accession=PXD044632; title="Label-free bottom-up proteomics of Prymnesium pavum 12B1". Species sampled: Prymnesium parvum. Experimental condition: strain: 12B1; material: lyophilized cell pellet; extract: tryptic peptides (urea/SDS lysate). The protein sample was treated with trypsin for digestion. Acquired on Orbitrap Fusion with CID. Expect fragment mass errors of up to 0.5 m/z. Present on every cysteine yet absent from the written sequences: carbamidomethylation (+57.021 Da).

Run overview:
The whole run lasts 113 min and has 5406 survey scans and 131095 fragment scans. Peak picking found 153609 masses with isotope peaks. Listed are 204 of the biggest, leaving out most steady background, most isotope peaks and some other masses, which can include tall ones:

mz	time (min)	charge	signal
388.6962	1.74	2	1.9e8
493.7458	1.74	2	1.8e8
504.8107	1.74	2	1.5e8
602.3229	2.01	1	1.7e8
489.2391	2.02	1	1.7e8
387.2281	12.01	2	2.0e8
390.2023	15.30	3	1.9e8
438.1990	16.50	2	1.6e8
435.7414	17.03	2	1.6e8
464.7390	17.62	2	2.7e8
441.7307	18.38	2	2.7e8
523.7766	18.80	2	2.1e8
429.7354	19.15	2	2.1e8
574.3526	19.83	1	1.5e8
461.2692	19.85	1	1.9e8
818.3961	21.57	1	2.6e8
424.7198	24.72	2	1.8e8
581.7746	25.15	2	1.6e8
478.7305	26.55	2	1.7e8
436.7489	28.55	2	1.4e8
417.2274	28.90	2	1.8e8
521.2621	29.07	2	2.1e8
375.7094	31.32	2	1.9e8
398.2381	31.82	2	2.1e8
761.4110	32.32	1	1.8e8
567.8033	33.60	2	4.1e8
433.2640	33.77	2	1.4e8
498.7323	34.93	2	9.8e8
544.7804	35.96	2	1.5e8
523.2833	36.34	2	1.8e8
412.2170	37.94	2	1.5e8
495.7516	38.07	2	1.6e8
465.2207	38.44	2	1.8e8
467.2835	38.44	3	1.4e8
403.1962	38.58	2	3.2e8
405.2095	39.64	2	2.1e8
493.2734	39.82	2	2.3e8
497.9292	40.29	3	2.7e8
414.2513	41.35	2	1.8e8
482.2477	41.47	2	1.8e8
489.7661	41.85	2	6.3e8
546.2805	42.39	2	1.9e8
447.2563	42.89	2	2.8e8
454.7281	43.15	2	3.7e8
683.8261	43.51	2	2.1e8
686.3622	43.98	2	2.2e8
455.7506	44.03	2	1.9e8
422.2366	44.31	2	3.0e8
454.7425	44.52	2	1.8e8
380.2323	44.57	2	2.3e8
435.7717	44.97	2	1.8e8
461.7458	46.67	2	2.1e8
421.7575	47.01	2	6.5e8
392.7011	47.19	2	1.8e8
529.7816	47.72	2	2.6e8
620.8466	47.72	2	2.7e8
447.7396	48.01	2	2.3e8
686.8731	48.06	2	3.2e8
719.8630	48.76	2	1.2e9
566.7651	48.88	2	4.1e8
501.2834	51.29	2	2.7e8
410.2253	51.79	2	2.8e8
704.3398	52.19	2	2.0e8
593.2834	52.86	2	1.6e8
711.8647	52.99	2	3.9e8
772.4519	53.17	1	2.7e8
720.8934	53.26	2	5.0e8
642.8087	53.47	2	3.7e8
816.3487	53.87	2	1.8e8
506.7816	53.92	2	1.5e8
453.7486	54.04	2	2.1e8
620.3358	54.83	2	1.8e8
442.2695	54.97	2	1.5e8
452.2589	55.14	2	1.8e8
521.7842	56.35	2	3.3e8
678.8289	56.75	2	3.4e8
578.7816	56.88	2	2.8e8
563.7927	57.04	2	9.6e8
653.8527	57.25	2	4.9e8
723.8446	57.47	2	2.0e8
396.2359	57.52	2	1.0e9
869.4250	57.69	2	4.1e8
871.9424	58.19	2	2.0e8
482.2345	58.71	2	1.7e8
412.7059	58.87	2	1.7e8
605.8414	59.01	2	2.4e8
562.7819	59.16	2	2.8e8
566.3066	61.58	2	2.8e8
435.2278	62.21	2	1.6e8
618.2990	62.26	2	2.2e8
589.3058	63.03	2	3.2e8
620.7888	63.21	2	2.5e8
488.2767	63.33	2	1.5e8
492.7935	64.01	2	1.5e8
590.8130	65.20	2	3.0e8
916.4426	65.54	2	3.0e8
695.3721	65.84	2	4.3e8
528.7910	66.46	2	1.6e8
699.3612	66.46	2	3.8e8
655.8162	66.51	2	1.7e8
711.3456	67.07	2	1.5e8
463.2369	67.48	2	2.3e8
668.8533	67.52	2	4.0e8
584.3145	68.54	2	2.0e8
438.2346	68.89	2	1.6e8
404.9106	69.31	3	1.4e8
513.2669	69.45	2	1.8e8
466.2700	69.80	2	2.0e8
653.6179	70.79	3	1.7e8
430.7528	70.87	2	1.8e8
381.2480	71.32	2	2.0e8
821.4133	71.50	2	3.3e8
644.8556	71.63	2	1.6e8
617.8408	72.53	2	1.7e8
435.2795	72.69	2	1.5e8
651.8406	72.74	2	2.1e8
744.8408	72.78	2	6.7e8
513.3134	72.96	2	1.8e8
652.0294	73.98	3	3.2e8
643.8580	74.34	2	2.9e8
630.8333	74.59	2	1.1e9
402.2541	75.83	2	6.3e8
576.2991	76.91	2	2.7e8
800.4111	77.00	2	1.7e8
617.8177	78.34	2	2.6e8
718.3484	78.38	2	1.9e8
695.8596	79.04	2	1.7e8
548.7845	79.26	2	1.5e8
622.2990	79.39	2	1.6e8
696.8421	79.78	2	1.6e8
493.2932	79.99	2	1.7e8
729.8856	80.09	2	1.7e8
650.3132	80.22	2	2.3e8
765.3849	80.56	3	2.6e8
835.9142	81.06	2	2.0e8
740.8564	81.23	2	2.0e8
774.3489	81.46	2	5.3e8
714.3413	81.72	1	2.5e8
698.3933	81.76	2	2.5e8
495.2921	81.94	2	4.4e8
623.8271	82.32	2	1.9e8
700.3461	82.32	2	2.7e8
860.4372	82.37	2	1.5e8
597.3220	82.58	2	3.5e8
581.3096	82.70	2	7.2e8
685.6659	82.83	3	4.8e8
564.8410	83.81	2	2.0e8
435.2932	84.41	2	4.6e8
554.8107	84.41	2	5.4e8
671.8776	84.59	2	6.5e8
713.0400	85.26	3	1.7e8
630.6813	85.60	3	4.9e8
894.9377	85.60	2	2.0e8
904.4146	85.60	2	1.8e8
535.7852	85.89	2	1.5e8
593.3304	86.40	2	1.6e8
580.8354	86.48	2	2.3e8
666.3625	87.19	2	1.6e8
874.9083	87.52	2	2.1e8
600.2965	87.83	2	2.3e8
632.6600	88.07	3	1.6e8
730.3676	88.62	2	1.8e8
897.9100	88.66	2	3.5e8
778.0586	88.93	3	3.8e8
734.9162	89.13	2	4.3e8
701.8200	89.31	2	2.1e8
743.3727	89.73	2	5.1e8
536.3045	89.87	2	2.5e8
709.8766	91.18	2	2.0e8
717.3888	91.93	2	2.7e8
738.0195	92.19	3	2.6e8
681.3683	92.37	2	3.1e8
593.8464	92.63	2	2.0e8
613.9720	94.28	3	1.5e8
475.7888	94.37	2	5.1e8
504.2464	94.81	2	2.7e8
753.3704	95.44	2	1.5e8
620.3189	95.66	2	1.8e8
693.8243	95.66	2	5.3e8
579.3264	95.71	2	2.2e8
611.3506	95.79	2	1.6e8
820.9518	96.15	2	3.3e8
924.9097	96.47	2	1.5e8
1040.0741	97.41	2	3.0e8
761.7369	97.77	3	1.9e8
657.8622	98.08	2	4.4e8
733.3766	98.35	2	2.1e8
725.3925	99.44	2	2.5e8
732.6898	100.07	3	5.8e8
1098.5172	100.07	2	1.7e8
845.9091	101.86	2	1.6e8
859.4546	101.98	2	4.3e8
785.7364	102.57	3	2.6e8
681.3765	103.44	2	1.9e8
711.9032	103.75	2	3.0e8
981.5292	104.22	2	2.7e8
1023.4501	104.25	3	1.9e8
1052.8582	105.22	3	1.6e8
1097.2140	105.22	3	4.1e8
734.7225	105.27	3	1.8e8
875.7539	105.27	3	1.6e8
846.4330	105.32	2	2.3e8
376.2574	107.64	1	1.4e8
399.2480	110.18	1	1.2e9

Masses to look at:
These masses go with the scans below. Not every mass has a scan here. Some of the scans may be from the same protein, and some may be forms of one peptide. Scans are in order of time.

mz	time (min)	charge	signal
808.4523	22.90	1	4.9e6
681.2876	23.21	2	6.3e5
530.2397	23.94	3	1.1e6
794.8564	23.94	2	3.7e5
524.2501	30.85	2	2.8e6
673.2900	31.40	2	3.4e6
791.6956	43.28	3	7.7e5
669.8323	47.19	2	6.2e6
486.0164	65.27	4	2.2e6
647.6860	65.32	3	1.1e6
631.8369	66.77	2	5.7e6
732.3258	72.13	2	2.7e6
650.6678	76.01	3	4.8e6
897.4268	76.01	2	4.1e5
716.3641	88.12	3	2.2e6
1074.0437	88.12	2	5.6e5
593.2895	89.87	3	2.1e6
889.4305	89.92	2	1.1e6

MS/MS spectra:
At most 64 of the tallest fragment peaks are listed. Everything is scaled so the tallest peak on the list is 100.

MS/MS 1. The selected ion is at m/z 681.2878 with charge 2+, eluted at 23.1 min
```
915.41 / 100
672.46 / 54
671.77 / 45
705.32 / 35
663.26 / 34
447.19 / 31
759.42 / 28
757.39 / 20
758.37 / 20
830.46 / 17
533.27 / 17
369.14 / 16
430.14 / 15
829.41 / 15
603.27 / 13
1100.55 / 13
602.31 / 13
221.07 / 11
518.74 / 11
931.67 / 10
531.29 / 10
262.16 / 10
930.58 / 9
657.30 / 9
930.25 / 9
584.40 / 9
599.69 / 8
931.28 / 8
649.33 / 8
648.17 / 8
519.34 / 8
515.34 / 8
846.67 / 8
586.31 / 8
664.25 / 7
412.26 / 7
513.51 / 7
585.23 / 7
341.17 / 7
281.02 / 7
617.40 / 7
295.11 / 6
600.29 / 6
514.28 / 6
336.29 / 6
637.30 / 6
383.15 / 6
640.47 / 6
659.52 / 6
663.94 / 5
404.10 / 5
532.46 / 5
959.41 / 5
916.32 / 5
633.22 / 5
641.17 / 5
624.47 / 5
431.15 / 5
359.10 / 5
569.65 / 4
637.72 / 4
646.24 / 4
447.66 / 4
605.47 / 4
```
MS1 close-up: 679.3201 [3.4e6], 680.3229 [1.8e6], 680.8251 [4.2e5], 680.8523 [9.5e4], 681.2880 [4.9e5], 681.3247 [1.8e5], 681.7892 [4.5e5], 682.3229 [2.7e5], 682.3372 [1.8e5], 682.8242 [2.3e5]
Putative peptide: M(ox)NGQPLGDENDR
Assignment confidence: very high
Not ruled out: -
Peak assignments:
404.10 → y3+
533.27 → y4+
648.17 → y5+
705.32 → y6+
915.41 → y8+
1100.55 → y10+
262.16 → b2+
447.19 → b4+
657.30 → b6+
829.41 → b8+
515.34 → y4-H2O+
430.14 → b4-NH3+
672.46 → precursor-H2O++
431.15 → b4-NH3+ iso1
916.32 → y8+ iso1

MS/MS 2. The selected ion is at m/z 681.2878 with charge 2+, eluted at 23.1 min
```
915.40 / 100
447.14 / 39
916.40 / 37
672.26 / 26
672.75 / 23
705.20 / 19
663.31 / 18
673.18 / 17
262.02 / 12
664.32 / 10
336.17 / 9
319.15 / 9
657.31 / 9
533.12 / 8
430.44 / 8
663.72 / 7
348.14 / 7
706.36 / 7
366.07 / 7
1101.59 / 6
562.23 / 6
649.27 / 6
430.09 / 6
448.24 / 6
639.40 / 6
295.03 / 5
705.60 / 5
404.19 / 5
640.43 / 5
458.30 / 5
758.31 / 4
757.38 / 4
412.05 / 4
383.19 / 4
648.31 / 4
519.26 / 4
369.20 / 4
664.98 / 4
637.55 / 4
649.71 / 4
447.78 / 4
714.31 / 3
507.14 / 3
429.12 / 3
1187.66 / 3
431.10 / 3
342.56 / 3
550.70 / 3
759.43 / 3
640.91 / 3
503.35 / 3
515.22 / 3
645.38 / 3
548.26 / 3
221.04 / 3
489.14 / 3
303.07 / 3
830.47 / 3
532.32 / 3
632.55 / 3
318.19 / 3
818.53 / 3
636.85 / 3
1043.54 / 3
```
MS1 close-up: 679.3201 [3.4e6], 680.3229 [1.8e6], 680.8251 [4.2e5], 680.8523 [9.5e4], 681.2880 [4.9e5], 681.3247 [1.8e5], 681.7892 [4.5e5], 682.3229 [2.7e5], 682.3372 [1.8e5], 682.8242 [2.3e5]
The same precursor as scan 1 and at about the same time. Recurring here: that scan's b2+, b4+, b6+, y3+, y4+, y5+, y6+ and y8+.
Putative peptide: M(ox)NGQPLGDENDR
Assignment confidence: very high
Not ruled out: -
Peak assignments:
404.19 → y3+
533.12 → y4+
648.31 → y5+
705.20 → y6+
915.40 → y8+
458.30 → y8++
1043.54 → y9+
550.70 → y10++
262.02 → b2+
319.15 → b3+
447.14 → b4+
657.31 → b6+
714.31 → b7+
515.22 → y4-H2O+
429.12 → b4-H2O+
430.09 → b4-NH3+
672.26 → precursor-H2O++
916.40 → y8+ iso1

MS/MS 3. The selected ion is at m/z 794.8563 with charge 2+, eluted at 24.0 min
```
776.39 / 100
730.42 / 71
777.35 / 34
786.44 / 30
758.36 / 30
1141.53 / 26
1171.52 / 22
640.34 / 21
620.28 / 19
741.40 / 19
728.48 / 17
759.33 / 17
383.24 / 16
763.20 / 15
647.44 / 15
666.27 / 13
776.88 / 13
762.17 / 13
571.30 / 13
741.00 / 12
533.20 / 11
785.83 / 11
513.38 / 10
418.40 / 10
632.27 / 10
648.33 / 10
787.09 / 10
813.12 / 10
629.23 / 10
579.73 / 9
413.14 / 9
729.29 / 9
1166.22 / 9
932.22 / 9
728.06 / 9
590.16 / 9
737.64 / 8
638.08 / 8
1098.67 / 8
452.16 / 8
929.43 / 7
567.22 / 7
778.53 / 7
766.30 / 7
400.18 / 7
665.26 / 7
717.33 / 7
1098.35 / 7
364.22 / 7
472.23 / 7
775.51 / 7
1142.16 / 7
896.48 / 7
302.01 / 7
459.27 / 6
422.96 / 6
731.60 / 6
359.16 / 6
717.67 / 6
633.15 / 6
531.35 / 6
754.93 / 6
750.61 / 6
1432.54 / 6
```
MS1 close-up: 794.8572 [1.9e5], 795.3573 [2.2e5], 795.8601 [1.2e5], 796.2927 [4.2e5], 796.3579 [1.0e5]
Putative peptide: MNGQPLGDENDRSR
Assignment confidence: very high
Not ruled out: -
Peak assignments:
418.40 → y3+
533.20 → y4+
647.44 → y5+
776.39 → y6+
531.35 → y9++
579.73 → y10++
1171.52 → b11+
400.18 → y3-H2O+
758.36 → y6-H2O+
1141.53 → y10-NH3+
413.14 → b4-H2O+
785.83 → precursor-H2O++
759.33 → y6-H2O+ iso1

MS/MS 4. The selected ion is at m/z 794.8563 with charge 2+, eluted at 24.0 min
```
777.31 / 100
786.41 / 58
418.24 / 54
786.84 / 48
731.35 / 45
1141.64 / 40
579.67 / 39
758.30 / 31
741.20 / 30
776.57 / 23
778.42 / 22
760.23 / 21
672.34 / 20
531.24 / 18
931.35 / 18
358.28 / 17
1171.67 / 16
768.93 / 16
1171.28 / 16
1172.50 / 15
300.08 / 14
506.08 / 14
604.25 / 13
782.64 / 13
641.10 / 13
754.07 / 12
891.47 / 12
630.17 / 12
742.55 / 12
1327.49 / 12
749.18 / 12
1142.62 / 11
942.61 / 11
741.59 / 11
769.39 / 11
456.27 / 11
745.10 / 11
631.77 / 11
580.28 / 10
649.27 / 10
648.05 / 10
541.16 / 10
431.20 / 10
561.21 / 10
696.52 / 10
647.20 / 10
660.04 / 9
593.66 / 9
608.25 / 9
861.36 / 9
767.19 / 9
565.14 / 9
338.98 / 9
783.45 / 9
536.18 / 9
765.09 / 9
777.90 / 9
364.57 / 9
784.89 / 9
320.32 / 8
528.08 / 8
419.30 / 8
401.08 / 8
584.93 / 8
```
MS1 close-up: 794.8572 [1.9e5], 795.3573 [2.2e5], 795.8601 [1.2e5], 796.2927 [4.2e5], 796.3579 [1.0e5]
The same precursor as scan 3 and at about the same time. Shared peaks include scan 3's b11+, y3+, y5+, y6+, y9++ and y10++.
Putative peptide: MNGQPLGDENDRSR
Assignment confidence: very high
Not ruled out: -
Peak assignments:
418.24 → y3+
647.20 → y5+
776.57 → y6+
891.47 → y7+
531.24 → y9++
579.67 → y10++
672.34 → y12++
431.20 → b4+
528.08 → b5+
641.10 → b6+
1171.28 → b11+
1327.49 → b12+
758.30 → y6-H2O+
931.35 → y8-NH3+
786.84 → precursor-NH3++
419.30 → y3+ iso1

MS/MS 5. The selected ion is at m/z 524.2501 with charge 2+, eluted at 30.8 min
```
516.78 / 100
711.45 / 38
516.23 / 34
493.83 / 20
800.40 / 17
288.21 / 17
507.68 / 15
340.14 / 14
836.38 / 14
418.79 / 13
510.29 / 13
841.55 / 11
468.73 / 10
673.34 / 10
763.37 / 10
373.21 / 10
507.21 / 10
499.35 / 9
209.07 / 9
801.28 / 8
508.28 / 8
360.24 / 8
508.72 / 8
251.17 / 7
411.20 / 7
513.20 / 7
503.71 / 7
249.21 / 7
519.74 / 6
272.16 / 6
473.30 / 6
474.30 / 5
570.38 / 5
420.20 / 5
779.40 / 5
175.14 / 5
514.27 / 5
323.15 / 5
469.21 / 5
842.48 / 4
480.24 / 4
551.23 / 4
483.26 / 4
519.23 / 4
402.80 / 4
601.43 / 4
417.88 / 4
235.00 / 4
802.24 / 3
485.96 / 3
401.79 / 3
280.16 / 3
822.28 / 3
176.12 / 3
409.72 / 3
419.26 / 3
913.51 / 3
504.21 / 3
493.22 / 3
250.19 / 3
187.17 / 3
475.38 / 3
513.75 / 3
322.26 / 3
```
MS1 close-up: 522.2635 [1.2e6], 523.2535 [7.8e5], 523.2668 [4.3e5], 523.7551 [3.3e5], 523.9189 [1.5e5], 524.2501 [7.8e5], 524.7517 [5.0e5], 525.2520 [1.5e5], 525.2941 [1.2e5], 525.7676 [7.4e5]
Putative peptide: none found

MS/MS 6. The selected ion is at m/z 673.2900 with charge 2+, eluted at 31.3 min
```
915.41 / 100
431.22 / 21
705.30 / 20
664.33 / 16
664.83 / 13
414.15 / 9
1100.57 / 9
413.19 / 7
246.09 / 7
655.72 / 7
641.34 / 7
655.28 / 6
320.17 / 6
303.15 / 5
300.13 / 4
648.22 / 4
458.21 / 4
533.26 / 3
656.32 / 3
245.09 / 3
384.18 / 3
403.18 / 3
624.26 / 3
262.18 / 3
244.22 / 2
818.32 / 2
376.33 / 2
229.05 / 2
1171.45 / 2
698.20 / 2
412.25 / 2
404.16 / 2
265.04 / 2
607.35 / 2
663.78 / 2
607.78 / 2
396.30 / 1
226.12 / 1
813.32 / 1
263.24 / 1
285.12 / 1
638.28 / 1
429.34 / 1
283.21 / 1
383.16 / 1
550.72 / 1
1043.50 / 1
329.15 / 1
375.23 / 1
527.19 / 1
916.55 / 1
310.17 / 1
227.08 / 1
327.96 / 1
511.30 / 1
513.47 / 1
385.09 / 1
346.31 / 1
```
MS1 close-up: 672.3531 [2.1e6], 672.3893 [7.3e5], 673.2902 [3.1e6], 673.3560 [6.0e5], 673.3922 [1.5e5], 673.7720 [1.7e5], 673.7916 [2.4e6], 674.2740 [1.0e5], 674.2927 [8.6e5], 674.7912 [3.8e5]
Relative to scan 1, this peptide measures about 16.00 Da lighter. Shared peaks include scan 1's y4+, y5+, y6+, y8+ and y10+. Shifted by that mass: that scan's b2+ to 246.09, b4+ to 431.22, b6+ to 641.34.
Putative peptide: MNGQPLGDENDR
Assignment confidence: very high
Not ruled out: -
Peak assignments:
533.26 → y4+
648.22 → y5+
705.30 → y6+
818.32 → y7+
915.41 → y8+
458.21 → y8++
1100.57 → y10+
246.09 → b2+
303.15 → b3+
431.22 → b4+
641.34 → b6+
1171.45 → b11+
229.05 → b2-NH3+
413.19 → b4-H2O+
414.15 → b4-NH3+
624.26 → b6-NH3+
403.18 → a4+
664.33 → precursor-H2O++
916.55 → y8+ iso1

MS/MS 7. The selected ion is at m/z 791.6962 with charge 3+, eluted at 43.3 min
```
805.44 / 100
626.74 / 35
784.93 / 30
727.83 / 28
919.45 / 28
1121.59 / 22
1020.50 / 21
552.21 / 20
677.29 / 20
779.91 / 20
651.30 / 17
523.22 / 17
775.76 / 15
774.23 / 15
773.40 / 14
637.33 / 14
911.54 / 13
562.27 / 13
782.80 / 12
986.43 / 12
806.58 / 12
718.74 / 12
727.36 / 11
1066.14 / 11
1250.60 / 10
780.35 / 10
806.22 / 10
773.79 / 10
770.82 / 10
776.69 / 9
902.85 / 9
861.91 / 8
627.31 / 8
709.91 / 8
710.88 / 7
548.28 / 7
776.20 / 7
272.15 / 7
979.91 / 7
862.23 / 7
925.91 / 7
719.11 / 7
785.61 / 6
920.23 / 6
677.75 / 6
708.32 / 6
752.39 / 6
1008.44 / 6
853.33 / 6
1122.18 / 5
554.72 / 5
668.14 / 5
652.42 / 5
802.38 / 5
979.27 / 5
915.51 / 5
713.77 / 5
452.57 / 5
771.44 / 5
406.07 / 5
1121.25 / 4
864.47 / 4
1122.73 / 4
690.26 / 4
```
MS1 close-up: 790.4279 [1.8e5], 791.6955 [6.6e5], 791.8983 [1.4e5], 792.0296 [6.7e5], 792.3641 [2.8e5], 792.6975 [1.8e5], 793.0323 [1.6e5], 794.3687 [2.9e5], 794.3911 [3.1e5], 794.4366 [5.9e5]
Putative peptide: IEDGHVTYAHETTNPANANYR
Assignment confidence: very high
Not ruled out: -
Peak assignments:
523.22 → y4+
637.33 → y5+
708.32 → y6+
805.44 → y7+
919.45 → y8+
1020.50 → y9+
1121.59 → y10+
1250.60 → y11+
861.91 → y15++
911.54 → y16++
979.91 → y17++
1008.44 → y18++
1066.14 → y19++
552.21 → b5+
651.30 → b6+
752.39 → b7+
915.51 → b8+
986.43 → b9+
562.27 → b10++
626.74 → b11++
677.29 → b12++
727.83 → b13++
784.93 → b14++
925.91 → b17++
690.26 → y6-H2O+
802.38 → y14-H2O++
718.74 → b13-H2O++
775.76 → b14-H2O++
652.42 → b6+ iso1

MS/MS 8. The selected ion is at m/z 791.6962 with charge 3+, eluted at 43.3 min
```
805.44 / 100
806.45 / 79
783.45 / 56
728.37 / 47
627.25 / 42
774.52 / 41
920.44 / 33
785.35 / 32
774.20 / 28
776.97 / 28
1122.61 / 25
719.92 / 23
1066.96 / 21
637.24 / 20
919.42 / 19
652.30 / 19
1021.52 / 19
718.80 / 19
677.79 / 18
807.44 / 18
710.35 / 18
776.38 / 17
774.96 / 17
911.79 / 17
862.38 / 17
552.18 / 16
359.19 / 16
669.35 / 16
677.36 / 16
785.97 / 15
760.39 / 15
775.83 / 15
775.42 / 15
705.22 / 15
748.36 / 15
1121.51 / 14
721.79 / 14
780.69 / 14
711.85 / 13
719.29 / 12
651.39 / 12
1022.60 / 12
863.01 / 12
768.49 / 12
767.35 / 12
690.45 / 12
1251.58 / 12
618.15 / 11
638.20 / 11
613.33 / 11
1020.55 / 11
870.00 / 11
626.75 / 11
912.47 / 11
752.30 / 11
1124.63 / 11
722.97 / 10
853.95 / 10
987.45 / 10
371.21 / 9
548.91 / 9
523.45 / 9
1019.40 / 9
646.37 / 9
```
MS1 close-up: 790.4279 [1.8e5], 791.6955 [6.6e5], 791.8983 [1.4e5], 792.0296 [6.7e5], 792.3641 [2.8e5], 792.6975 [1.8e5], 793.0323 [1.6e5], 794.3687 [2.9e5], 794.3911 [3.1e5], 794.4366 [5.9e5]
The same precursor as scan 7 and at about the same time. Shared peaks include scan 7's y4+, y5+, y7+, y8+, y9+, y10+, y15++ and y16++.
Putative peptide: IEDGHVTYAHETTNPANANYR
Assignment confidence: high
Not ruled out: -
Peak assignments:
523.45 → y4+
637.24 → y5+
805.44 → y7+
919.42 → y8+
1020.55 → y9+
1121.51 → y10+
862.38 → y15++
911.79 → y16++
552.18 → b5+
651.39 → b6+
752.30 → b7+
627.25 → b11++
677.36 → b12++
785.97 → precursor-H2O+++

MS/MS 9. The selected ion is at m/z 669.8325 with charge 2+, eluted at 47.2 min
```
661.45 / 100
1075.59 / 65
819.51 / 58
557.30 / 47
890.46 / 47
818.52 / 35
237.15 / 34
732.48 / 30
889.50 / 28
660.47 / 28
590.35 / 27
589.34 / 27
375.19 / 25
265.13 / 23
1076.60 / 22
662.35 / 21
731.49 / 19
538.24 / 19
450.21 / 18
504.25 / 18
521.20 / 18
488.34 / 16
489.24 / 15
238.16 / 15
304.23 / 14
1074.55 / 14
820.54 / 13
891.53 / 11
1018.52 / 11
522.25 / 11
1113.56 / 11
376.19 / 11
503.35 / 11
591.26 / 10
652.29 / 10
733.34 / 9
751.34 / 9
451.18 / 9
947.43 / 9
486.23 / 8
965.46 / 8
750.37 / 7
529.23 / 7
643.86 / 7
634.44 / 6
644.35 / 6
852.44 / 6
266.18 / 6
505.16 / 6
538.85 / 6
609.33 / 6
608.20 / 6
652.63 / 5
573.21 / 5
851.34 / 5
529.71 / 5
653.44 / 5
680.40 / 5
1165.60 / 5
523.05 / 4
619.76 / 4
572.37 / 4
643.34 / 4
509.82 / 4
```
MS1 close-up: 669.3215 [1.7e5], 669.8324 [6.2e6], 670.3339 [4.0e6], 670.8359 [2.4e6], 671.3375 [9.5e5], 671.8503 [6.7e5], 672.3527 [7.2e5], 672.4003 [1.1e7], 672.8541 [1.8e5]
Putative peptide: TYGQASAATLAER
Assignment confidence: very high
Not ruled out: -
Peak assignments:
304.23 → y2+
375.19 → y3+
488.34 → y4+
589.34 → y5+
660.47 → y6+
731.49 → y7+
818.52 → y8+
889.50 → y9+
1074.55 → y11+
265.13 → b2+
450.21 → b4+
521.20 → b5+
608.20 → b6+
750.37 → b8+
851.34 → b9+
572.37 → y5-NH3+
643.34 → y6-NH3+
503.35 → b5-H2O+
504.25 → b5-NH3+
590.35 → b6-H2O+
947.43 → b10-NH3+
1018.52 → b11-NH3+
237.15 → a2+
505.16 → b5-NH3+ iso1

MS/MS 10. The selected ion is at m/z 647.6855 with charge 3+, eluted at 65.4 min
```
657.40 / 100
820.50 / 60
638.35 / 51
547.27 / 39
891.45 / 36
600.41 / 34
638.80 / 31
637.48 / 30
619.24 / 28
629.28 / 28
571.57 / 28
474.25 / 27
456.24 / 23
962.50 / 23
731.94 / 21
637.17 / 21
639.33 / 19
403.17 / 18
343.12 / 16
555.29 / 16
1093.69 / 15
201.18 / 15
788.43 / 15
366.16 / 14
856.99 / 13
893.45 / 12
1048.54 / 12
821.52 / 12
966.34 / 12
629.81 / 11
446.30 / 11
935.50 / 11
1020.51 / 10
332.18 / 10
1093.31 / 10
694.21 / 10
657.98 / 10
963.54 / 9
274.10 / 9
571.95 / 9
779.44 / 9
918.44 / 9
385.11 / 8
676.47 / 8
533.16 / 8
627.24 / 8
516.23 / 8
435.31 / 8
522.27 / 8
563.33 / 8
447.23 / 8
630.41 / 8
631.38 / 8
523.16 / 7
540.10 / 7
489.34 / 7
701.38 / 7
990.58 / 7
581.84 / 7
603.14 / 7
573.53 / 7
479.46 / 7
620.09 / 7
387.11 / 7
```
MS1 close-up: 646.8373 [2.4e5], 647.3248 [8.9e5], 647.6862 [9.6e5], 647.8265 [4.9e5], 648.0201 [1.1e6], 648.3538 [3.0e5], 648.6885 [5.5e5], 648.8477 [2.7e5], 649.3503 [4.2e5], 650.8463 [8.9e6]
Putative peptide: VEHINADGVLPLKPDAPR
Assignment confidence: very high
Not ruled out: -
Peak assignments:
343.12 → y3+
555.29 → y5+
893.45 → y8+
581.84 → y11++
731.94 → y14++
788.43 → y15++
856.99 → y16++
571.95 → y16+++
366.16 → b3+
479.46 → b4+
935.50 → b9+
1048.54 → b10+
629.81 → b12++
694.21 → b13++
201.18 → a2+
779.44 → b7+ or y7-NH3+

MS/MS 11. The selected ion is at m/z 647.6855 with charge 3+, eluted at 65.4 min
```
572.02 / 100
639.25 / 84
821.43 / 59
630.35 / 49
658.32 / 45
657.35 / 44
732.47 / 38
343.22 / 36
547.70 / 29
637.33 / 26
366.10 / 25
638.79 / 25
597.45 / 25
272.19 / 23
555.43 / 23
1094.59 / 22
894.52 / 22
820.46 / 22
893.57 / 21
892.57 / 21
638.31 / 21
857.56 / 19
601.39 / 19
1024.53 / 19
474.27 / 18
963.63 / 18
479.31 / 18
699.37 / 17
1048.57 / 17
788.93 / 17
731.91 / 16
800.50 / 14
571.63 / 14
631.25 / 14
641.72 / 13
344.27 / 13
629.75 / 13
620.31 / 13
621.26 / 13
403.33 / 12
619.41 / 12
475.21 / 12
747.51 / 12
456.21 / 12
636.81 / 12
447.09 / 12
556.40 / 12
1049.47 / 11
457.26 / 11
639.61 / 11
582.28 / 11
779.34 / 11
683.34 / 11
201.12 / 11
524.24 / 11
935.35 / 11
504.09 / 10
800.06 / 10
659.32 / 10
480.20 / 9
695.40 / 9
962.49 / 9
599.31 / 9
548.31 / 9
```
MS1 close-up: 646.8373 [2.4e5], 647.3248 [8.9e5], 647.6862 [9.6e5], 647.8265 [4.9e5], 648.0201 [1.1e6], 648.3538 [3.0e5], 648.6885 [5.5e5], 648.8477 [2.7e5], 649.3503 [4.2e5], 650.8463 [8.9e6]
The same precursor as scan 10 and at about the same time. Recurring here: that scan's b4+, b10+, y3+, y5+, y8+, y14++, y15++ and y16+++.
Putative peptide: VEHINADGVLPLKPDAPR
Assignment confidence: very high
Not ruled out: -
Peak assignments:
272.19 → y2+
343.22 → y3+
555.43 → y5+
683.34 → y6+
893.57 → y8+
504.09 → y9++
639.25 → y12++
731.91 → y14++
788.93 → y15++
572.02 → y16+++
366.10 → b3+
479.31 → b4+
779.34 → b7+
1048.57 → b10+
800.06 → b15++
201.12 → a2+
641.72 → precursor-H2O+++
1049.47 → b10+ iso1

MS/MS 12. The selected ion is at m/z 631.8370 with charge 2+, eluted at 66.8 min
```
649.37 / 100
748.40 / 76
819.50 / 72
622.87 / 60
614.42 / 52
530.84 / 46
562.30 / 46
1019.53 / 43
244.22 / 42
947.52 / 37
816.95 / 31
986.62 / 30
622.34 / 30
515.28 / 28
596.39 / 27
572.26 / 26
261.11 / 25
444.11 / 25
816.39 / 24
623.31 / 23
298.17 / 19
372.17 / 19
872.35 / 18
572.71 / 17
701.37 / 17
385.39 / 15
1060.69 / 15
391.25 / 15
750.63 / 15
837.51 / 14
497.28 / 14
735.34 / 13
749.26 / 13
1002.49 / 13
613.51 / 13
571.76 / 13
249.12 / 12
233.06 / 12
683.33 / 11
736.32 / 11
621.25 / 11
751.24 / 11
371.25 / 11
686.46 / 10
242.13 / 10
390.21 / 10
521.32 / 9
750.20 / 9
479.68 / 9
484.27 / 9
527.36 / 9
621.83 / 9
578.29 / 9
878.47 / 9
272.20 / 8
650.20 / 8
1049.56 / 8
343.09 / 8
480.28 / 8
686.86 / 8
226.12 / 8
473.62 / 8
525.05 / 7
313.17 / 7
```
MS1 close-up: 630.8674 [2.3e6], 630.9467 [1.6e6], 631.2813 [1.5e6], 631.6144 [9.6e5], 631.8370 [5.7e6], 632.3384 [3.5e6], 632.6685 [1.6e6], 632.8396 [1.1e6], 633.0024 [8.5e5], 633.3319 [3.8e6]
Putative peptide: TTLQAVSGNFPK
Assignment confidence: very high
Not ruled out: -
Peak assignments:
244.22 → y2+
391.25 → y3+
562.30 → y5+
649.37 → y6+
748.40 → y7+
819.50 → y8+
947.52 → y9+
1060.69 → y10+
530.84 → y10++
444.11 → b4+
515.28 → b5+
614.42 → b6+
701.37 → b7+
872.35 → b9+
1019.53 → b10+
226.12 → y2-H2O+
298.17 → b3-H2O+
497.28 → b5-H2O+
596.39 → b6-H2O+
683.33 → b7-H2O+
1002.49 → b10-NH3+
622.87 → precursor-H2O++
650.20 → y6+ iso1
749.26 → y7+ iso1

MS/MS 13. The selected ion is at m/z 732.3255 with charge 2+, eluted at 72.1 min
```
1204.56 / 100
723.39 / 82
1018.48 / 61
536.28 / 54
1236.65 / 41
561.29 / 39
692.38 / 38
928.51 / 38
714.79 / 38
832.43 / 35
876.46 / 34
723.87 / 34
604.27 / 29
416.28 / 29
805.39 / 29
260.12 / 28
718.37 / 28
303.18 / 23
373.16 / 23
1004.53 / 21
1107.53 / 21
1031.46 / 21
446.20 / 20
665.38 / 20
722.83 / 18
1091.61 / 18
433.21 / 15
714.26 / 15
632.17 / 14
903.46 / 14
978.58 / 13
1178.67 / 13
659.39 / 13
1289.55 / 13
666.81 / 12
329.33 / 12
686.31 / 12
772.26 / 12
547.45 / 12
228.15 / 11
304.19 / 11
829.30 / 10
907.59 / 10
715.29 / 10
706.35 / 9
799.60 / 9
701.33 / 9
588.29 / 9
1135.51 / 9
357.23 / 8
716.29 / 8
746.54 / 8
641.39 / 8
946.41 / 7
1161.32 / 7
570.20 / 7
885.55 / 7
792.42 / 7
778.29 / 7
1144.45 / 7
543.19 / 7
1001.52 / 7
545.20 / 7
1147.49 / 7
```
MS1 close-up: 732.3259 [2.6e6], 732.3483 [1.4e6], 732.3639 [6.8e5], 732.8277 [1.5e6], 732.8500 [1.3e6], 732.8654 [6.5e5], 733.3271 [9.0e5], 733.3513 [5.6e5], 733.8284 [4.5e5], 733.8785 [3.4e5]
Putative peptide: MQGEWNNGMLGAR
Assignment confidence: very high
Not ruled out: -
Peak assignments:
303.18 → y3+
416.28 → y4+
547.45 → y5+
718.37 → y7+
832.43 → y8+
1018.48 → y9+
1147.49 → y10+
1204.56 → y11+
666.81 → y12++
260.12 → b2+
446.20 → b4+
632.17 → b5+
1289.55 → b12+
228.15 → y2-H2O+
701.33 → y7-NH3+
1001.52 → y9-NH3+
1031.46 → b9-NH3+
1144.45 → b10-NH3+
604.27 → y6+ or a5+
723.39 → precursor-H2O++

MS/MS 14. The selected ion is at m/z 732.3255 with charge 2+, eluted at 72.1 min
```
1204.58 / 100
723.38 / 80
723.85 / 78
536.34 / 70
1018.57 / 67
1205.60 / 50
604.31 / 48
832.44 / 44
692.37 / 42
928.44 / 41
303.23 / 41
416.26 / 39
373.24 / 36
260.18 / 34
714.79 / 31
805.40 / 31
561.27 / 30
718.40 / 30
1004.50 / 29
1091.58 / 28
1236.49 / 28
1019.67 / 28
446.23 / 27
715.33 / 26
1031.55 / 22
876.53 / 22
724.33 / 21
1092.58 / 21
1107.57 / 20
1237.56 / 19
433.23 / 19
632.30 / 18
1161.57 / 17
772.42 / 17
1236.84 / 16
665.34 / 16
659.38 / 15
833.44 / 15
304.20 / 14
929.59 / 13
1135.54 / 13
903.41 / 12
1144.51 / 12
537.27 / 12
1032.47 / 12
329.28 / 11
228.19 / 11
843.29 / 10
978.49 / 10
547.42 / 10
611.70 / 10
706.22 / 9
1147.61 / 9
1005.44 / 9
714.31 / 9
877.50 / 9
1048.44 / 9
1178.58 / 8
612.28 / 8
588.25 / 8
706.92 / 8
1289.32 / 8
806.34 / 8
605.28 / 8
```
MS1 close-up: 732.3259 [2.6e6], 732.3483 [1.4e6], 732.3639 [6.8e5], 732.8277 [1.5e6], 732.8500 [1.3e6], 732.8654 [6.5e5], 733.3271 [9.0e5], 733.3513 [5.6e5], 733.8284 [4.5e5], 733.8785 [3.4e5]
The same precursor as scan 13 and at about the same time. The peaks in common include scan 13's y3+, y4+, y5+, y7+, y8+, y9+, y10+ and y11+.
Putative peptide: MQGEWNNGMLGAR
Assignment confidence: very high
Not ruled out: -
Peak assignments:
303.23 → y3+
416.26 → y4+
547.42 → y5+
604.31 → y6+
718.40 → y7+
832.44 → y8+
1018.57 → y9+
1147.61 → y10+
1204.58 → y11+
260.18 → b2+
446.23 → b4+
632.30 → b5+
1048.44 → b9+
1161.57 → b10+
228.19 → y2-H2O+
843.29 → b7-NH3+
1144.51 → b10-NH3+
723.38 → precursor-H2O++
605.28 → y6+ iso1
833.44 → y8+ iso1
1019.67 → y9+ iso1
1205.60 → y11+ iso1

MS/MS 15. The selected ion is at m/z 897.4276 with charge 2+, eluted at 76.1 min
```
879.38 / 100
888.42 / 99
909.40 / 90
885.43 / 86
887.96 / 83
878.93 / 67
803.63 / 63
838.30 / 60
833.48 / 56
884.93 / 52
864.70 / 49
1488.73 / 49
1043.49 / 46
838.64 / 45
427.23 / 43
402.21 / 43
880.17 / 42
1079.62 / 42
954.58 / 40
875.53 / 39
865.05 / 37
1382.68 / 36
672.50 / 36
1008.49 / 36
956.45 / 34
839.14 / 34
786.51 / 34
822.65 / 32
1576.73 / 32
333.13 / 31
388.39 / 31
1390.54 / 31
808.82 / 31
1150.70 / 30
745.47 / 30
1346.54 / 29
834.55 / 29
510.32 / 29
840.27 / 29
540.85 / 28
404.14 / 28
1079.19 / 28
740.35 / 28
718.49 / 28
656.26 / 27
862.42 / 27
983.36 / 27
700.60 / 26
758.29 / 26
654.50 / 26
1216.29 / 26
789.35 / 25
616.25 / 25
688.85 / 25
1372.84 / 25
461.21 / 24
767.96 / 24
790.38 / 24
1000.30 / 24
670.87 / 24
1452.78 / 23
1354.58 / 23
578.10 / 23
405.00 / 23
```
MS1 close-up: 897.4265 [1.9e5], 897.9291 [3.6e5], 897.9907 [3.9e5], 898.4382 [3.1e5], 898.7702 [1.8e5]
Putative peptide: AAVSEAADAVASM(ox)TVADAK
Assignment confidence: high
Not ruled out: -
Peak assignments:
333.13 → y3+
404.14 → y4+
838.30 → y8+
909.40 → y9+
1008.49 → y10+
1079.62 → y11+
885.43 → b10+
956.45 → b11+
1043.49 → b12+
1390.54 → b15+
1576.73 → b17+
767.96 → y16-H2O++
888.42 → precursor-H2O++

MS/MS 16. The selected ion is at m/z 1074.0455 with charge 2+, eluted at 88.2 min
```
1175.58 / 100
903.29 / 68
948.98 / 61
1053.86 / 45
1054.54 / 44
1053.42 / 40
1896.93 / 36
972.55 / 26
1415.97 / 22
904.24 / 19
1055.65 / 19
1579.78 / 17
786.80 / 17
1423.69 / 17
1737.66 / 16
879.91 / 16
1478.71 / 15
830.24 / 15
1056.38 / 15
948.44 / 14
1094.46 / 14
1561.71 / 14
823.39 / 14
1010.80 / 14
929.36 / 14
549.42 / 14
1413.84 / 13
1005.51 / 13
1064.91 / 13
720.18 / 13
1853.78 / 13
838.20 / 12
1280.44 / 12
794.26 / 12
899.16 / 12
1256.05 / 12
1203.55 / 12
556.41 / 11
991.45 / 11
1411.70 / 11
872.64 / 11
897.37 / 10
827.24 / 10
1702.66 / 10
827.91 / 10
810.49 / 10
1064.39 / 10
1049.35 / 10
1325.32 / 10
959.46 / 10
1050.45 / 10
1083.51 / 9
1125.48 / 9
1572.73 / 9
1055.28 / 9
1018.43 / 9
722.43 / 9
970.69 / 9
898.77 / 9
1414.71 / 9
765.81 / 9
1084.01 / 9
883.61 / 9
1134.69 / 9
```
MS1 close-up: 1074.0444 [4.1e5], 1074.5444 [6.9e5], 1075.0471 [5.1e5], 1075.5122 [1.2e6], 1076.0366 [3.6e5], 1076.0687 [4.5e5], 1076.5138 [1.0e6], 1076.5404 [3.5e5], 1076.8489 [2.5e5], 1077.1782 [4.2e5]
Putative peptide: HLPGYTGFVPGVQAENIYGK
Assignment confidence: high
Not ruled out: -
Peak assignments:
794.26 → y7+
1175.58 → y11+
1478.71 → y14+
1579.78 → y15+
1896.93 → y18+
948.98 → y18++
1005.51 → y19++
972.55 → b9+
1064.91 → precursor-H2O++

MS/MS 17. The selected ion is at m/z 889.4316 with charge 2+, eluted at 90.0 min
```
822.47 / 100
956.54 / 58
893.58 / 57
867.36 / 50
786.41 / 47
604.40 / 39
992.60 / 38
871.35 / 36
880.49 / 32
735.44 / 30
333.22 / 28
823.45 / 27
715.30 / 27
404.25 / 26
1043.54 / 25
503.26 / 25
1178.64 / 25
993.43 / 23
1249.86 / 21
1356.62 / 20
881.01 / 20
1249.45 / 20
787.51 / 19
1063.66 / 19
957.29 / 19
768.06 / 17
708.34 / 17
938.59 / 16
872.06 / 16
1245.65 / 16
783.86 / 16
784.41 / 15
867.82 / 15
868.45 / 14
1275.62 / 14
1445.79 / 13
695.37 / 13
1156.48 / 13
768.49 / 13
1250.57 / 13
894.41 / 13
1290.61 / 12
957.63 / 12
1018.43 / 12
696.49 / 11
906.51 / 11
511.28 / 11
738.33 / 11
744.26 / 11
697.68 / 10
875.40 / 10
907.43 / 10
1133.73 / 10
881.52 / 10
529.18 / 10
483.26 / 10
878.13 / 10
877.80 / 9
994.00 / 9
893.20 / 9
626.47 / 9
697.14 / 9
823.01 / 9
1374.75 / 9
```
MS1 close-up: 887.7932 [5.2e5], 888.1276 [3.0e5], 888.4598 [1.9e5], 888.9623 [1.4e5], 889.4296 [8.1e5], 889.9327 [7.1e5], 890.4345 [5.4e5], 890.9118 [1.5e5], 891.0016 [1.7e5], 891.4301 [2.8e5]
Relative to scan 15, this peptide measures about 15.99 Da lighter. Shared peaks include that scan's b11+, b12+, y3+ and y4+. Shifted by that mass: scan 15's b15+ to 1374.75, y8+ to 822.47, y9+ to 893.58, y10+ to 992.60, y11+ to 1063.66.
Putative peptide: AAVSEAADAVASMTVADAK
Assignment confidence: very high
Not ruled out: -
Peak assignments:
333.22 → y3+
404.25 → y4+
503.26 → y5+
604.40 → y6+
735.44 → y7+
822.47 → y8+
893.58 → y9+
992.60 → y10+
1063.66 → y11+
1178.64 → y12+
529.18 → b6+
715.30 → b8+
786.41 → b9+
956.54 → b11+
1043.54 → b12+
1275.62 → b14+
1374.75 → b15+
1445.79 → b16+
511.28 → b6-H2O+
768.49 → b9-H2O+
938.59 → b11-H2O+
1356.62 → b15-H2O+
880.49 → precursor-H2O++
787.51 → b9+ iso1
894.41 → y9+ iso1
993.43 → y10+ iso1

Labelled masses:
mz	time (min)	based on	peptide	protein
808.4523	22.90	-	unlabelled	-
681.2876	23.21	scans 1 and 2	M(ox)NGQPLGDENDR	RRM domain-containing protein (A0AB34IIF3)
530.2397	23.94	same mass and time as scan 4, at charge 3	MNGQPLGDENDRSR	RRM domain-containing protein (A0AB34IIF3)
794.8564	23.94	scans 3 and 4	MNGQPLGDENDRSR	RRM domain-containing protein (A0AB34IIF3)
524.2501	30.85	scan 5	unlabelled	-
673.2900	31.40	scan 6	MNGQPLGDENDR	RRM domain-containing protein (A0AB34IIF3)
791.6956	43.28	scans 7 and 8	IEDGHVTYAHETTNPANANYR	Ciliary microtubule inner protein 2A-C-like domain-containing protein (A0AB34JB08)
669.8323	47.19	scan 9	TYGQASAATLAER	Ciliary microtubule inner protein 2A-C-like domain-containing protein (A0AB34JB08)
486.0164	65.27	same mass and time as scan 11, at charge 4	VEHINADGVLPLKPDAPR	Ciliary microtubule inner protein 2A-C-like domain-containing protein (A0AB34JB08)
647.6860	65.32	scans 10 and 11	VEHINADGVLPLKPDAPR	Ciliary microtubule inner protein 2A-C-like domain-containing protein (A0AB34JB08)
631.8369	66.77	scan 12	TTLQAVSGNFPK	Ciliary microtubule inner protein 2A-C-like domain-containing protein (A0AB34JB08)
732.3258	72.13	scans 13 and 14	MQGEWNNGMLGAR	Ciliary microtubule inner protein 2A-C-like domain-containing protein (A0AB34JB08)
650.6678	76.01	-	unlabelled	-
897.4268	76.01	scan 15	AAVSEAADAVASM(ox)TVADAK	RRM domain-containing protein (A0AB34IIF3)
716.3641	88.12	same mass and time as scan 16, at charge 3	HLPGYTGFVPGVQAENIYGK	Ciliary microtubule inner protein 2A-C-like domain-containing protein (A0AB34JB08)
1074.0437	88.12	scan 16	HLPGYTGFVPGVQAENIYGK	Ciliary microtubule inner protein 2A-C-like domain-containing protein (A0AB34JB08)
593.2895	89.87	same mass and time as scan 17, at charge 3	AAVSEAADAVASMTVADAK	RRM domain-containing protein (A0AB34IIF3)
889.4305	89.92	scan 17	AAVSEAADAVASMTVADAK	RRM domain-containing protein (A0AB34IIF3)

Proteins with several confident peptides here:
- Scans 1, 2, 3, 4, 6, 15 and 17: 3 peptides of RRM domain-containing protein (AB1Y20_011505, A0AB34IIF3). These scans cover residues 77-90 and 182-200 of its 211 residues.
- Scans 7, 8, 9, 10, 11, 12, 13, 14 and 16: 6 peptides of Ciliary microtubule inner protein 2A-C-like domain-containing protein (AB1Y20_002407, A0AB34JB08). These scans cover residues 30-42, 95-106, 271-288, 309-328, 373-393 and 480-492 of its 557 residues.